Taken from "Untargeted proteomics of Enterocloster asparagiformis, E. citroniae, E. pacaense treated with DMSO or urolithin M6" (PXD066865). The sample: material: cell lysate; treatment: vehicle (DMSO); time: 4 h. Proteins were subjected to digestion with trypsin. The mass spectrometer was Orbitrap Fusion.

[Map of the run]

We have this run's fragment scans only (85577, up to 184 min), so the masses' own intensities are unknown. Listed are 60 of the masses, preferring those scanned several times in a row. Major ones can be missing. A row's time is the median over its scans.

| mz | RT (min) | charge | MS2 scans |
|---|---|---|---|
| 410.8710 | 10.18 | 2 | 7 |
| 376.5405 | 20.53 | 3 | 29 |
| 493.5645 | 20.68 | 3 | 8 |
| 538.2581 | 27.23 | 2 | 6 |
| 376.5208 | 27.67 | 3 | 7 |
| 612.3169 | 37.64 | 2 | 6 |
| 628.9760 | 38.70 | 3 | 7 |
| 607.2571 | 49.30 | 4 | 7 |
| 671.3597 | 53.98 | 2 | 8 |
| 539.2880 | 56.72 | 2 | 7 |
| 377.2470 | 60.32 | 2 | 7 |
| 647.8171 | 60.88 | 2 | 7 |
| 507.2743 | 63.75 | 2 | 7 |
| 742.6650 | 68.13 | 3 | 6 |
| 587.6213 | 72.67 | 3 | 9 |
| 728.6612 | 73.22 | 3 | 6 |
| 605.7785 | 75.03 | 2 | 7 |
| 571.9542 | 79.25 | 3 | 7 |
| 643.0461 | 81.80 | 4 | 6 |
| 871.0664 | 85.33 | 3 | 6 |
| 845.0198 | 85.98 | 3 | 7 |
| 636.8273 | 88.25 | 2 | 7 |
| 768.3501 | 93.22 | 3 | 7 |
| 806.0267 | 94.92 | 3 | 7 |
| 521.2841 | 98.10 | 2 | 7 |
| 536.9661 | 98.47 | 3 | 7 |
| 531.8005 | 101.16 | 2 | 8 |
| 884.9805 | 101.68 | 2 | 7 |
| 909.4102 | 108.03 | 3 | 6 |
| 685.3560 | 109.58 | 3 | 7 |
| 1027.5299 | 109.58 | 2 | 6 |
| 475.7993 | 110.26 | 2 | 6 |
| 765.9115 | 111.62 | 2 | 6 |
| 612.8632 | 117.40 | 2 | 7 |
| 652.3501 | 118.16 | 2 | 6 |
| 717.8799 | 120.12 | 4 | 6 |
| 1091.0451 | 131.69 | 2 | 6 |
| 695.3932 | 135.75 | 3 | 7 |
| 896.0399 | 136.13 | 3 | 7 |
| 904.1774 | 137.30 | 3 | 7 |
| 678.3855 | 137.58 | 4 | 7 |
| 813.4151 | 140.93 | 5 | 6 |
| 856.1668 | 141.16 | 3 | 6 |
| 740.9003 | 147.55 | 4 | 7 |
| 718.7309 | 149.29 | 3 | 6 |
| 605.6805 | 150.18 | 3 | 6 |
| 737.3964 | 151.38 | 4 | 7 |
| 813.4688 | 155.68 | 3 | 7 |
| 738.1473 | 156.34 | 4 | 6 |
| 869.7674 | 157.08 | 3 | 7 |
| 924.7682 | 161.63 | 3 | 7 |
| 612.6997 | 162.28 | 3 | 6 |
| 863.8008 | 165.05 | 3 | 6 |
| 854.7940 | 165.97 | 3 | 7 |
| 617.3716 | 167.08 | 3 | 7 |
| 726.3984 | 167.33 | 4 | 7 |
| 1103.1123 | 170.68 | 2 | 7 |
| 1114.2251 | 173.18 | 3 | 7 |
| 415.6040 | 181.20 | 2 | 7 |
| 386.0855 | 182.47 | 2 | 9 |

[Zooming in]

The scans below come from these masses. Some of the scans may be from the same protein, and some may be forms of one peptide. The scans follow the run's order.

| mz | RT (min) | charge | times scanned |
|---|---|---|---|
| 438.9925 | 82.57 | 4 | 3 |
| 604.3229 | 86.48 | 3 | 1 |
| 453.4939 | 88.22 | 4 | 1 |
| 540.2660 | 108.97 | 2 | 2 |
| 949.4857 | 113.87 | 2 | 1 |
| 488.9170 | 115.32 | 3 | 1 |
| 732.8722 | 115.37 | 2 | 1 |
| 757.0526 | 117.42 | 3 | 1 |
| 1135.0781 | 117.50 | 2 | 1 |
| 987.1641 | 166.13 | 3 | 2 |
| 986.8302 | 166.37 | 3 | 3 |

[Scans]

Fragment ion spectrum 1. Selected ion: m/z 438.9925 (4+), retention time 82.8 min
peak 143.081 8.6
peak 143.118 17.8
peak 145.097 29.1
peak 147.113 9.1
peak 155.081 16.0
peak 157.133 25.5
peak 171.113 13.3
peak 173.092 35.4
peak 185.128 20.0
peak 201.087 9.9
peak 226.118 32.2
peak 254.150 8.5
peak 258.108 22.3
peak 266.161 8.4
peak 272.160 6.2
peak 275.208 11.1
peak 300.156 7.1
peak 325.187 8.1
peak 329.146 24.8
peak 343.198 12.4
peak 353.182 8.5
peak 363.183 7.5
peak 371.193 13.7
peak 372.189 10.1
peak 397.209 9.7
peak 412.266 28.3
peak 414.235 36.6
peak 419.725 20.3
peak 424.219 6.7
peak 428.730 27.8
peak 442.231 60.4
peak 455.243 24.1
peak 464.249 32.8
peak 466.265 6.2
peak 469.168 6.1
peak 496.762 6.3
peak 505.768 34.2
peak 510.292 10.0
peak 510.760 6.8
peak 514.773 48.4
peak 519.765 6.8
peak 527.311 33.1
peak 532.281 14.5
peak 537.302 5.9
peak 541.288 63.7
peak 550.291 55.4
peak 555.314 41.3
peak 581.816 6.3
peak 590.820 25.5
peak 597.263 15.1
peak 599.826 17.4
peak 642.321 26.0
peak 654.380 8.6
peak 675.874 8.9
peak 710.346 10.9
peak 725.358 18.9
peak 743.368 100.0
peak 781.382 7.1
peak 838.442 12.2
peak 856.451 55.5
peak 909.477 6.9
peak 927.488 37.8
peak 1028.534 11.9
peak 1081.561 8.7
Putative peptide: IAAEGIVATALTDDHKK (0.99)
Protein: Elongation factor Ts (tsf, A0A3E2VHR4, Enterocloster citroniae)
Fragment matches:
| m/z | ion |
|---|---|
| 147.113 | y1 |
| 275.208 | y2 |
| 412.266 | y3 |
| 642.321 | y5 |
| 743.368 | y6 |
| 372.189 | y6++ |
| 856.451 | y7 |
| 428.730 | y7++ |
| 927.488 | y8 |
| 464.249 | y8++ |
| 1028.534 | y9 |
| 514.773 | y9++ |
| 550.291 | y10++ |
| 599.826 | y11++ |
| 185.128 | b2 |
| 442.231 | b5 |
| 555.314 | b6 |
| 654.380 | b7 |
| 725.358 | y6-H2O |
| 363.183 | y6-H2O++ |
| 838.442 | y7-H2O |
| 419.725 | y7-H2O++ |
| 909.477 | y8-H2O |
| 455.243 | y8-H2O++ |
| 505.768 | y9-H2O++ |
| 1081.561 | y10-H2O |
| 541.288 | y10-H2O++ |
| 590.820 | y11-H2O++ |
| 675.874 | y13-H2O++ |
| 424.219 | b5-H2O |
| 537.302 | b6-H2O |
| 157.133 | a2 |
| 414.235 | a5 |
| 143.081 | int AA |
| 143.118 | int GI-CO |
| 145.097 | int AT-CO |
| 155.081 | int AT-H2O |
| 171.113 | int GI |
| 173.092 | int AT |
| 201.087 | int AE |
| 254.150 | int VAT-H2O |
| 258.108 | int AEG |
| 266.161 | int HK |
| 272.160 | int VAT |
| 300.156 | int EGI |
| 329.146 | int AAEG |
| 343.198 | int VATA |
| 371.193 | int AEGI |
| 469.168 | int TDDH |

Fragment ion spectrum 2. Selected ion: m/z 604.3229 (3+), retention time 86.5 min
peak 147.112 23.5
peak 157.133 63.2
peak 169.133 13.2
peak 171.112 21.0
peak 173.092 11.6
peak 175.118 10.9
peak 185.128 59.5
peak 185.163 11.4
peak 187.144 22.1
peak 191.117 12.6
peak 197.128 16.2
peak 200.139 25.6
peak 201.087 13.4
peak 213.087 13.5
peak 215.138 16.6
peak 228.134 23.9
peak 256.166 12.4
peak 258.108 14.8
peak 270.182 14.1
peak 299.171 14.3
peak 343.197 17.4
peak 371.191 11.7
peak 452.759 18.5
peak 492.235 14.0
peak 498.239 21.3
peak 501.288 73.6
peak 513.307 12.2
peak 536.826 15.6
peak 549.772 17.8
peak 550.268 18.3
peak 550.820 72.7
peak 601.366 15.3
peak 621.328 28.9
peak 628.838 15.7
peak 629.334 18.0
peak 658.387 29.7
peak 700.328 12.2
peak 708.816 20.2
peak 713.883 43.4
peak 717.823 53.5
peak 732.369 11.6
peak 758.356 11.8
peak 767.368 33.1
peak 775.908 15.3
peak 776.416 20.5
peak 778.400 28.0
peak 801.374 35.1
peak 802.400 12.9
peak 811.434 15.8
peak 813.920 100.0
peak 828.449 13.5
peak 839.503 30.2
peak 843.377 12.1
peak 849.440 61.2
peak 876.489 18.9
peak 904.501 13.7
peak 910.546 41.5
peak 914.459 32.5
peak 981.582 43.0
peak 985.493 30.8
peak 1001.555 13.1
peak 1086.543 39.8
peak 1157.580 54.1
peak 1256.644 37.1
Compared with scan 1, the neutral mass is about 58.01 Da heavier. The peaks in common include scan 1's b2 and y1. Shifted by that mass: scan 1's y5 to 700.328, y6 to 801.374, y7 to 914.459, y8 to 985.493, y9 to 1086.543.
Putative peptide: IAAEGIVATALTDDHK[+58.0055]K (0.70)
Protein: Elongation factor Ts (tsf, A0A3E2VHR4, Enterocloster citroniae), if the peptide is right
Fragment matches:
| m/z | ion |
|---|---|
| 147.112 | y1 |
| 700.328 | y5 |
| 801.374 | y6 |
| 914.459 | y7 |
| 985.493 | y8 |
| 1086.543 | y9 |
| 1157.580 | y10 |
| 1256.644 | y11 |
| 713.883 | y13++ |
| 778.400 | y14++ |
| 813.920 | y15++ |
| 849.440 | y16++ |
| 185.128 | b2 |
| 256.166 | b3 |
| 157.133 | a2 |
| 258.108 | int AEG |
| 270.182 | int GIV |
| 343.197 | int VATA |
| 371.191 | int AEGI |

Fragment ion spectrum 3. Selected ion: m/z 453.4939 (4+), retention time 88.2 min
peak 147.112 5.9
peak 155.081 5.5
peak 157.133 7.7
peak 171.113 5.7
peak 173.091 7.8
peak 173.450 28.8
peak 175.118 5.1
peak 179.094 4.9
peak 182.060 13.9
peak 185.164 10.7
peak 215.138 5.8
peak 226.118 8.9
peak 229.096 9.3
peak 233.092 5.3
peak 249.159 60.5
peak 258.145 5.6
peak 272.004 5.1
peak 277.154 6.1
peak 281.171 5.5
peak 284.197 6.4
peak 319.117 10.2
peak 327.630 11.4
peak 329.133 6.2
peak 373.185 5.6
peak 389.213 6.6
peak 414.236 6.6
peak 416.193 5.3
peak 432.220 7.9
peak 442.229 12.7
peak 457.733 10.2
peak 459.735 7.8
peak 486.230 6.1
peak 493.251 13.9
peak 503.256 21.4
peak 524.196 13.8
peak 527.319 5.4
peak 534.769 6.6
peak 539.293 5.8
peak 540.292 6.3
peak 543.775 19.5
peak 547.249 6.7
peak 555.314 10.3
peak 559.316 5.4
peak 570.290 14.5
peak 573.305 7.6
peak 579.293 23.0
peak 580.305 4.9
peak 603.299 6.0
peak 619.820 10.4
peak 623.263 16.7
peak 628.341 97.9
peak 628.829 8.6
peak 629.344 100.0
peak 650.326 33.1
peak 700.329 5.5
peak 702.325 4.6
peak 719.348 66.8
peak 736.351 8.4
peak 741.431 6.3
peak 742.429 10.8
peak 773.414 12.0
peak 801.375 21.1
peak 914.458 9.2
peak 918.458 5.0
Compared with scan 1, the neutral mass is about 58.01 Da heavier. Shared peaks include that scan's b5, b6 and y1. Moved by the same mass, divided by the ion's charge: scan 1's y5 to 700.329, y6 to 801.375, y7 to 914.458, y7++ to 457.733, y8++ to 493.251.
Putative peptide: IAAEGIVATALTDDHK[+58.0055]K (0.70)
Protein: Elongation factor Ts (tsf, A0A3E2VHR4, Enterocloster citroniae), if the peptide is right
Fragment matches:
| m/z | ion |
|---|---|
| 147.112 | y1 |
| 700.329 | y5 |
| 801.375 | y6 |
| 914.458 | y7 |
| 457.733 | y7++ |
| 493.251 | y8++ |
| 543.775 | y9++ |
| 579.293 | y10++ |
| 628.829 | y11++ |
| 442.229 | b5 |
| 555.314 | b6 |
| 534.769 | y9-H2O++ |
| 570.290 | y10-H2O++ |
| 619.820 | y11-H2O++ |
| 157.133 | a2 |
| 414.236 | a5 |
| 527.319 | a6 |

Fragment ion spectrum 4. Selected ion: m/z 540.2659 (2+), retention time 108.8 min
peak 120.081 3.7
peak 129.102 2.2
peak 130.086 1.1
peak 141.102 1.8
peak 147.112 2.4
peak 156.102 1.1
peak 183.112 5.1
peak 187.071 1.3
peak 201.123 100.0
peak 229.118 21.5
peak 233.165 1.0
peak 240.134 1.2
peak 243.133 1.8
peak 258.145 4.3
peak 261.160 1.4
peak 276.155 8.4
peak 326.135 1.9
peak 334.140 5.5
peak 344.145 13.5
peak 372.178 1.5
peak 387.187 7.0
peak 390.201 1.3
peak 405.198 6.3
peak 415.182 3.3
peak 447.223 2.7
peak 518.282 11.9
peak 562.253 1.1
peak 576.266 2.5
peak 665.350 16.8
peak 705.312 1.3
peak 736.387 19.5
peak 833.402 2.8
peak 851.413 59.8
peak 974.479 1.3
Putative peptide: DLDAFLEEK (0.99)
Protein: Elongation factor Ts (tsf, A0A3E2VHR4, Enterocloster citroniae)
Fragment matches:
| m/z | ion |
|---|---|
| 147.112 | y1 |
| 276.155 | y2 |
| 405.198 | y3 |
| 518.282 | y4 |
| 665.350 | y5 |
| 736.387 | y6 |
| 851.413 | y7 |
| 229.118 | b2 |
| 344.145 | b3 |
| 415.182 | b4 |
| 562.253 | b5 |
| 129.102 | y1-H2O |
| 130.086 | y1-NH3 |
| 258.145 | y2-H2O |
| 387.187 | y3-H2O |
| 833.402 | y7-H2O |
| 326.135 | b3-H2O |
| 201.123 | a2 |
| 187.071 | int DA |
| 233.165 | int FL-CO |
| 243.133 | int LE |
| 261.160 | int FL |
| 334.140 | int DAF |
| 372.178 | int LEE |
| 390.201 | int FLE |
| 447.223 | int LDAF |
| 120.081 | Imm-F |

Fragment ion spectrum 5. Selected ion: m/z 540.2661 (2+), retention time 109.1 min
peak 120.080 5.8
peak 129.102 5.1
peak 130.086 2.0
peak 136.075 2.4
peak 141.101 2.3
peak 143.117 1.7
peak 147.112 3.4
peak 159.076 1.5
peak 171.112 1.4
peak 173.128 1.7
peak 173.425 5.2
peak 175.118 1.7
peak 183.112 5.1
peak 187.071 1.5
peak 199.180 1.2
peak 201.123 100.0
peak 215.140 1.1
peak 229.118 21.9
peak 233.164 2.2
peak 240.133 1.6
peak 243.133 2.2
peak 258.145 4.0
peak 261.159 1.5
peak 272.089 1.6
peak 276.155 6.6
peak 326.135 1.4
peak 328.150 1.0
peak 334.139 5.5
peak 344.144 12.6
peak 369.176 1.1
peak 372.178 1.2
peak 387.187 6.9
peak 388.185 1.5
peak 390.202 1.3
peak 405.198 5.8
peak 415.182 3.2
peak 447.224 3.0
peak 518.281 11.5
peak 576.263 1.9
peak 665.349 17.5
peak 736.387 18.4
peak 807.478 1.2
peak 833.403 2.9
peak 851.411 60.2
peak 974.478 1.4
Same precursor as scan 4 and at about the same time. Shared peaks include scan 4's b4, y1, y2, y3, y4, y5, y6 and y7.
Putative peptide: DLDAFLEEK (0.99)
Protein: Elongation factor Ts (tsf, A0A3E2VHR4, Enterocloster citroniae)
Fragment matches:
| m/z | ion |
|---|---|
| 147.112 | y1 |
| 276.155 | y2 |
| 405.198 | y3 |
| 518.281 | y4 |
| 665.349 | y5 |
| 736.387 | y6 |
| 851.411 | y7 |
| 229.118 | b2 |
| 344.144 | b3 |
| 415.182 | b4 |
| 129.102 | y1-H2O |
| 130.086 | y1-NH3 |
| 258.145 | y2-H2O |
| 387.187 | y3-H2O |
| 833.403 | y7-H2O |
| 326.135 | b3-H2O |
| 201.123 | a2 |
| 159.076 | int DA-CO |
| 187.071 | int DA |
| 215.140 | int LE-CO |
| 233.164 | int FL-CO |
| 243.133 | int LE |
| 261.159 | int FL |
| 334.139 | int DAF |
| 372.178 | int LEE |
| 390.202 | int FLE |
| 447.224 | int LDAF |
| 120.080 | Imm-F |

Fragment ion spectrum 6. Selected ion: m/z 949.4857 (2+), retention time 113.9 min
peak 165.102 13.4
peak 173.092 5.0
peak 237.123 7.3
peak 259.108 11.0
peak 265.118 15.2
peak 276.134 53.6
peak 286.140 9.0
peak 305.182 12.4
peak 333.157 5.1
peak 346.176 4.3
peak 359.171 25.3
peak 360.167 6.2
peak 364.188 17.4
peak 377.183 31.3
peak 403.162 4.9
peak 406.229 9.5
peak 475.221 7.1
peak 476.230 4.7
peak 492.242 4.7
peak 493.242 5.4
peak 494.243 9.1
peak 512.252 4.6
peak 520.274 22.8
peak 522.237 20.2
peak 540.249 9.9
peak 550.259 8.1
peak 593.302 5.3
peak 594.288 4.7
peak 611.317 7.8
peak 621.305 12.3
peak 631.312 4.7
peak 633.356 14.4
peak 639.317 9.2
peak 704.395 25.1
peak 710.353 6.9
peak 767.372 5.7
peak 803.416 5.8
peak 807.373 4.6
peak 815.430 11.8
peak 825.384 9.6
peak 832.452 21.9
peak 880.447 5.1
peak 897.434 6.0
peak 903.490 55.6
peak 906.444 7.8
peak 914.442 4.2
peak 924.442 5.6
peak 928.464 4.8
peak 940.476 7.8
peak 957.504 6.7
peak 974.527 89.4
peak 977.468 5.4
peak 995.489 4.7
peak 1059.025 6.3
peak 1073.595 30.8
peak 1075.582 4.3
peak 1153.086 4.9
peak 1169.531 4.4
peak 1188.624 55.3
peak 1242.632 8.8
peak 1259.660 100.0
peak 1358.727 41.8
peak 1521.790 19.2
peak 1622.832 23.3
Putative peptide: FQTYVADVAAQALNTSAK (0.99)
Protein: Elongation factor Ts (tsf, A0A3E2VHR4, Enterocloster citroniae)
Fragment matches:
| m/z | ion |
|---|---|
| 305.182 | y3 |
| 406.229 | y4 |
| 520.274 | y5 |
| 633.356 | y6 |
| 704.395 | y7 |
| 832.452 | y8 |
| 903.490 | y9 |
| 974.527 | y10 |
| 1073.595 | y11 |
| 1188.624 | y12 |
| 1259.660 | y13 |
| 1358.727 | y14 |
| 1521.790 | y15 |
| 1622.832 | y16 |
| 276.134 | b2 |
| 377.183 | b3 |
| 540.249 | b4 |
| 639.317 | b5 |
| 710.353 | b6 |
| 825.384 | b7 |
| 924.442 | b8 |
| 995.489 | b9 |
| 815.430 | y8-NH3 |
| 957.504 | y10-NH3 |
| 1242.632 | y13-NH3 |
| 803.416 | y16-NH3++ |
| 259.108 | b2-NH3 |
| 359.171 | b3-H2O |
| 522.237 | b4-H2O |
| 621.305 | b5-H2O |
| 807.373 | b7-H2O |
| 906.444 | b8-H2O |
| 977.468 | b9-H2O |
| 512.252 | a4 |
| 611.317 | a5 |
| 940.476 | parent-H2O++ |
| 237.123 | int TY-CO |
| 265.118 | int TY |
| 286.140 | int VAD |
| 346.176 | int TYV-H2O |
| 364.188 | int TYV |
| 492.242 | int QTYV |

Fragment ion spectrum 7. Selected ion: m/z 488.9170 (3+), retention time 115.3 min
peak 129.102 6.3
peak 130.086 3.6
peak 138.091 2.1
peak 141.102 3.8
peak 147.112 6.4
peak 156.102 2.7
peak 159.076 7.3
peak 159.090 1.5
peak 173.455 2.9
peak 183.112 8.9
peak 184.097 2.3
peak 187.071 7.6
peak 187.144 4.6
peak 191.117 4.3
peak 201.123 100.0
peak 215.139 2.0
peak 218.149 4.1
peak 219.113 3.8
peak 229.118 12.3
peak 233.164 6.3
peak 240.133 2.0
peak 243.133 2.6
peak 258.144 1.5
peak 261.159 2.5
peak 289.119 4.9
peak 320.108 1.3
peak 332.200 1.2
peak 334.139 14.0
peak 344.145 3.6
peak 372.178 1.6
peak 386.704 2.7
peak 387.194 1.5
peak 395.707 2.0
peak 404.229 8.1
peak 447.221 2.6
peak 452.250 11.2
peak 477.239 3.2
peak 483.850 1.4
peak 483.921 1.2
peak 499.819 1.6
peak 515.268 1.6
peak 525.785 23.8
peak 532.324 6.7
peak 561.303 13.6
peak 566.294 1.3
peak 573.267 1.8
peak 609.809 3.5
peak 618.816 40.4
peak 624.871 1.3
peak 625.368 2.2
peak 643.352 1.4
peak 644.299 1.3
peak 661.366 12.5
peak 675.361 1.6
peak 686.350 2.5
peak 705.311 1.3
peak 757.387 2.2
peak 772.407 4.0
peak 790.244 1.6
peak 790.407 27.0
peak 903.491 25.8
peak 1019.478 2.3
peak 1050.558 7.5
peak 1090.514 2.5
Against scan 5, the neutral mass is about 385.21 Da heavier. Recurring here: that scan's b2, b3 and y1. Moved by the same mass: scan 5's y2 to 661.366 (y5 here), y3 to 790.407 (y6 here), y4 to 903.491 (y7 here), y5 to 1050.558 (y8 here).
Putative peptide: DLDAFLEEKWAK (0.99)
Protein: Elongation factor Ts (tsf, A0A3E2VHR4, Enterocloster citroniae)
Fragment matches:
| m/z | ion |
|---|---|
| 147.112 | y1 |
| 218.149 | y2 |
| 404.229 | y3 |
| 532.324 | y4 |
| 661.366 | y5 |
| 790.407 | y6 |
| 395.707 | y6++ |
| 903.491 | y7 |
| 452.250 | y7++ |
| 1050.558 | y8 |
| 525.785 | y8++ |
| 561.303 | y9++ |
| 618.816 | y10++ |
| 675.361 | y11++ |
| 229.118 | b2 |
| 344.145 | b3 |
| 129.102 | y1-H2O |
| 130.086 | y1-NH3 |
| 643.352 | y5-H2O |
| 386.704 | y6-H2O++ |
| 387.194 | y6-NH3++ |
| 609.809 | y10-H2O++ |
| 201.123 | a2 |
| 159.076 | int DA-CO |
| 187.071 | int DA |
| 191.117 | int AF-CO |
| 215.139 | int LE-CO |
| 219.113 | int AF |
| 233.164 | int FL-CO |
| 240.133 | int EK-H2O |
| 243.133 | int LE |
| 258.144 | int EK |
| 261.159 | int FL |
| 334.139 | int DAF |
| 372.178 | int LEE |
| 447.221 | int LDAF |
| 573.267 | int EEKW |
| 159.090 | Imm-W |

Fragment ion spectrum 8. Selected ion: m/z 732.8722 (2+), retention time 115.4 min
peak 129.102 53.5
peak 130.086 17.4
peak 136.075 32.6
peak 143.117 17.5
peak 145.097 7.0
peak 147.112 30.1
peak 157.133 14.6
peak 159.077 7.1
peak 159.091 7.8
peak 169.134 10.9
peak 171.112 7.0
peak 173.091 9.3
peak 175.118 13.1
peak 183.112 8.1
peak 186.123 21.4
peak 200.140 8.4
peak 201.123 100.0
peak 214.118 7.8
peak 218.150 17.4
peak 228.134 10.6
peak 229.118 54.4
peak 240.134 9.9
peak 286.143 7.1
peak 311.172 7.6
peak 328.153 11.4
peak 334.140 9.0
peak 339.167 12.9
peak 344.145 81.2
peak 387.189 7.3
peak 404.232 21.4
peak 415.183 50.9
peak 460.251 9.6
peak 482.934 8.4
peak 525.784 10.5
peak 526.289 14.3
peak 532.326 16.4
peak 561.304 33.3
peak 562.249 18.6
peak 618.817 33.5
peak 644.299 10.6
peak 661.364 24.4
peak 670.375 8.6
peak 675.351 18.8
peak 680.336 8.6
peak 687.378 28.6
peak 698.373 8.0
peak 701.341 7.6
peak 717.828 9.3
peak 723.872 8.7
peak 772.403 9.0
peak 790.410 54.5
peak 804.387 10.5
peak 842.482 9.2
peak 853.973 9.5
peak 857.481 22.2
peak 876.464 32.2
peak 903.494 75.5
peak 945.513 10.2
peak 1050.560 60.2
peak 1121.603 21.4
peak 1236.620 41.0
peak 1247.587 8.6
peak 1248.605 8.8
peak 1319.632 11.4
The same neutral mass as scan 7, in a different charge state and at about the same time. The peaks in common include that scan's y5, y6, y7, y8, y8++, y9++, y10++ and y11++.
Putative peptide: DLDAFLEEKWAK (0.99)
Protein: Elongation factor Ts (tsf, A0A3E2VHR4, Enterocloster citroniae)
Fragment matches:
| m/z | ion |
|---|---|
| 147.112 | y1 |
| 218.150 | y2 |
| 404.232 | y3 |
| 532.326 | y4 |
| 661.364 | y5 |
| 790.410 | y6 |
| 903.494 | y7 |
| 1050.560 | y8 |
| 525.784 | y8++ |
| 1121.603 | y9 |
| 561.304 | y9++ |
| 1236.620 | y10 |
| 618.817 | y10++ |
| 675.351 | y11++ |
| 229.118 | b2 |
| 344.145 | b3 |
| 415.183 | b4 |
| 562.249 | b5 |
| 804.387 | b7 |
| 1247.587 | b10 |
| 129.102 | y1-H2O |
| 130.086 | y1-NH3 |
| 200.140 | y2-H2O |
| 772.403 | y6-H2O |
| 387.189 | y6-NH3++ |
| 201.123 | a2 |
| 723.872 | parent-H2O++ |
| 334.140 | int DAF |
| 159.091 | Imm-W |

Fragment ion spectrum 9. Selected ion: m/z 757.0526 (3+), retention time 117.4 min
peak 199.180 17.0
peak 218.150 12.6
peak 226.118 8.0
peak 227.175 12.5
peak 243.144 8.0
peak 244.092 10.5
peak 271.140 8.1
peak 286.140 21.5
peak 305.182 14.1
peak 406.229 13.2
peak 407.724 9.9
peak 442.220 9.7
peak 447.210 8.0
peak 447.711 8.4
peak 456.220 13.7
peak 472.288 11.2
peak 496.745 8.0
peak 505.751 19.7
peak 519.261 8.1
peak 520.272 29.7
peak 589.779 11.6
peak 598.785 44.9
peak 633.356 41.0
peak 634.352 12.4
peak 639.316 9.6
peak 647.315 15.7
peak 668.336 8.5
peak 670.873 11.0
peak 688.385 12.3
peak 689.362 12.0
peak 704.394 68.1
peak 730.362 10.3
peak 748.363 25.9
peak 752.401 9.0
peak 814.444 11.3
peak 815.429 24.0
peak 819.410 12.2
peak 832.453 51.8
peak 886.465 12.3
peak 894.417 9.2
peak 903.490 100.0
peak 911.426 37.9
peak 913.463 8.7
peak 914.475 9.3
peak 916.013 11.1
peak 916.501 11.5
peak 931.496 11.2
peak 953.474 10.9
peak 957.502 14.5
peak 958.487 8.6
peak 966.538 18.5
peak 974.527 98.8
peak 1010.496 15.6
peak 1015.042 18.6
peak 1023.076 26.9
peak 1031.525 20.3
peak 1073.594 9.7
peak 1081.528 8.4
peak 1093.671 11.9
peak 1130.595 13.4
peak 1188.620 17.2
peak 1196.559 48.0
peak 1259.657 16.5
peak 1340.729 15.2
Relative to scan 6, this peptide measures about 371.18 Da heavier. Shared peaks include that scan's y6, y7, y8, y9, y10, y11, y12 and y13. Moved by the same mass: scan 6's b2 to 647.315 (b5 here), b3 to 748.363 (b6 here), b4 to 911.426 (b7 here), b5 to 1010.496 (b8 here), b6 to 1081.528 (b9 here).
Putative peptide: NEKFQTYVADVAAQALNTSAK (0.99)
Protein: Elongation factor Ts (tsf, A0A3E2VHR4, Enterocloster citroniae)
Fragment matches:
| m/z | ion |
|---|---|
| 218.150 | y2 |
| 305.182 | y3 |
| 406.229 | y4 |
| 520.272 | y5 |
| 633.356 | y6 |
| 704.394 | y7 |
| 832.453 | y8 |
| 903.490 | y9 |
| 974.527 | y10 |
| 1073.594 | y11 |
| 1188.620 | y12 |
| 1259.657 | y13 |
| 244.092 | b2 |
| 519.261 | b4 |
| 647.315 | b5 |
| 748.363 | b6 |
| 911.426 | b7 |
| 456.220 | b7++ |
| 1010.496 | b8 |
| 505.751 | b8++ |
| 1081.528 | b9 |
| 1196.559 | b10 |
| 598.785 | b10++ |
| 814.444 | y8-H2O |
| 815.429 | y8-NH3 |
| 407.724 | y8-H2O++ |
| 886.465 | y9-NH3 |
| 957.502 | y10-NH3 |
| 1340.729 | y14-H2O |
| 752.401 | y15-H2O++ |
| 447.210 | b7-H2O++ |
| 496.745 | b8-H2O++ |
| 589.779 | b10-H2O++ |
| 639.316 | b11-H2O++ |
| 271.140 | int AAQ |
| 286.140 | int VAD |
| 447.711 | b7-H2O++ M+1 |

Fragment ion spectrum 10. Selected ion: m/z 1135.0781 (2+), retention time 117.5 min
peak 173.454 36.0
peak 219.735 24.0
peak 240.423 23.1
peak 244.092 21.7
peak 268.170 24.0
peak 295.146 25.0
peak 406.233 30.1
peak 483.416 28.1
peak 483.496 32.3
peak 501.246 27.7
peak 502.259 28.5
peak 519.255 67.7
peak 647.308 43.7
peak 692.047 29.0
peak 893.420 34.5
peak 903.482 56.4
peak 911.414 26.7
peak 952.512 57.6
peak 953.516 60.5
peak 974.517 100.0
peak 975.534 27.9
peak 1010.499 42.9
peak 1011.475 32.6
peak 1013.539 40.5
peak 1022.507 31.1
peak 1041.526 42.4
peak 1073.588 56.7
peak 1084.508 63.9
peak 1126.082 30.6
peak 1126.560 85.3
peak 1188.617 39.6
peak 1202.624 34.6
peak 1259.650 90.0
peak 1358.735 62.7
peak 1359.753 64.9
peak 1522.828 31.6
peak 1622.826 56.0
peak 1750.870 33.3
Same neutral mass as scan 9, at another charge and at about the same time. The peaks in common include scan 9's b7, b8, y4, y9, y10, y11, y12 and y13.
Putative peptide: NEKFQTYVADVAAQALNTSAK (0.99)
Protein: Elongation factor Ts (tsf, A0A3E2VHR4, Enterocloster citroniae)
Fragment matches:
| m/z | ion |
|---|---|
| 406.233 | y4 |
| 903.482 | y9 |
| 974.517 | y10 |
| 1073.588 | y11 |
| 1188.617 | y12 |
| 1259.650 | y13 |
| 1358.735 | y14 |
| 1622.826 | y16 |
| 1750.870 | y17 |
| 1013.539 | y19++ |
| 244.092 | b2 |
| 519.255 | b4 |
| 647.308 | b5 |
| 911.414 | b7 |
| 1010.499 | b8 |
| 502.259 | y5-H2O |
| 501.246 | b4-H2O |
| 893.420 | b7-H2O |
| 1126.082 | parent-H2O++ |
| 1126.560 | parent-NH3++ |

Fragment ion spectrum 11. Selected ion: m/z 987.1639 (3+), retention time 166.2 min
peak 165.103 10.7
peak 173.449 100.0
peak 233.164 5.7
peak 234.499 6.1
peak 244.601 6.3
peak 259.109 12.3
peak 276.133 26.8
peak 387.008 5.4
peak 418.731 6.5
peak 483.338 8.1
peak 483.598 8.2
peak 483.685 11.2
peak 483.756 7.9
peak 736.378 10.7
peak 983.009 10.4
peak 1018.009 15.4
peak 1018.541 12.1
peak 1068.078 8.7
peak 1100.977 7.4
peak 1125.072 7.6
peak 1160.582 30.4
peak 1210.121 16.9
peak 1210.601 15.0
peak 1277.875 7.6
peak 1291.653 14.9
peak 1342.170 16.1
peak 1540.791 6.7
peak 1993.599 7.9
Putative peptide: FQTYVADVAAQALNTSAKDLDAFLEEK with an M+1 precursor (0.90)
Protein: Elongation factor Ts (tsf, A0A3E2VHR4, Enterocloster citroniae)
Fragment matches:
| m/z | ion |
|---|---|
| 736.378 | y6 |
| 1018.009 | y19++ |
| 1125.072 | y21++ |
| 1160.582 | y22++ |
| 1210.121 | y23++ |
| 1291.653 | y24++ |
| 276.133 | b2 |
| 1342.170 | b25++ |
| 259.109 | b2-NH3 |

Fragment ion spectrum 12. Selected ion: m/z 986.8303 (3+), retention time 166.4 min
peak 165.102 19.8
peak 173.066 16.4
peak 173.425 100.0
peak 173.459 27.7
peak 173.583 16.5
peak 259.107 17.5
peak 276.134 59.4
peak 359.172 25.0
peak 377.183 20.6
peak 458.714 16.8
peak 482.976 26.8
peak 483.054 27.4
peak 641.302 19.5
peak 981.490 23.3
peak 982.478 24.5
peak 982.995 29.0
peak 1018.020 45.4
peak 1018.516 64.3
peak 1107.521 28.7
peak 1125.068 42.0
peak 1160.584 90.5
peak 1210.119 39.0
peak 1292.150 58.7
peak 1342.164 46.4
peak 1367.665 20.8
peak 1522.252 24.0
Putative peptide: FQTYVADVAAQALNTSAKDLDAFLEEK (0.90)
Protein: Elongation factor Ts (tsf, A0A3E2VHR4, Enterocloster citroniae)
Fragment matches:
| m/z | ion |
|---|---|
| 1018.020 | y19++ |
| 1125.068 | y21++ |
| 1160.584 | y22++ |
| 1210.119 | y23++ |
| 276.134 | b2 |
| 377.183 | b3 |
| 1342.164 | b25++ |
| 259.107 | b2-NH3 |
| 359.172 | b3-H2O |
| 1018.516 | y19++ M+1 |

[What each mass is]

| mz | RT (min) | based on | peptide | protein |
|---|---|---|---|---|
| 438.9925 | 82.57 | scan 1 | IAAEGIVATALTDDHKK | tsf |
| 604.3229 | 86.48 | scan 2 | IAAEGIVATALTDDHK[+58.0055]K (uncertain) | tsf, if the peptide is right |
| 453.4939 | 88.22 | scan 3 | IAAEGIVATALTDDHK[+58.0055]K (uncertain) | tsf, if the peptide is right |
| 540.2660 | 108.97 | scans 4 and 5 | DLDAFLEEK | tsf |
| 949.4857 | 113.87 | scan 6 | FQTYVADVAAQALNTSAK | tsf |
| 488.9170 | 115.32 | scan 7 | DLDAFLEEKWAK | tsf |
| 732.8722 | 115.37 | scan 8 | DLDAFLEEKWAK | tsf |
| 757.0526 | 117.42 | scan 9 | NEKFQTYVADVAAQALNTSAK | tsf |
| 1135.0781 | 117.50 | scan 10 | NEKFQTYVADVAAQALNTSAK | tsf |
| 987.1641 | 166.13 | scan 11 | FQTYVADVAAQALNTSAKDLDAFLEEK with an M+1 precursor | tsf |
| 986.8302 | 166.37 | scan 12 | FQTYVADVAAQALNTSAKDLDAFLEEK | tsf |

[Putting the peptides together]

- Scans 1, 4, 5, 6, 7, 8, 9, 10, 11 and 12: 6 peptides of Elongation factor Ts (tsf, A0A3E2VHR4, Enterocloster citroniae). These scans cover residues 56-72 and 88-120 of its 311 residues. Scans 2 and 3 may belong here too.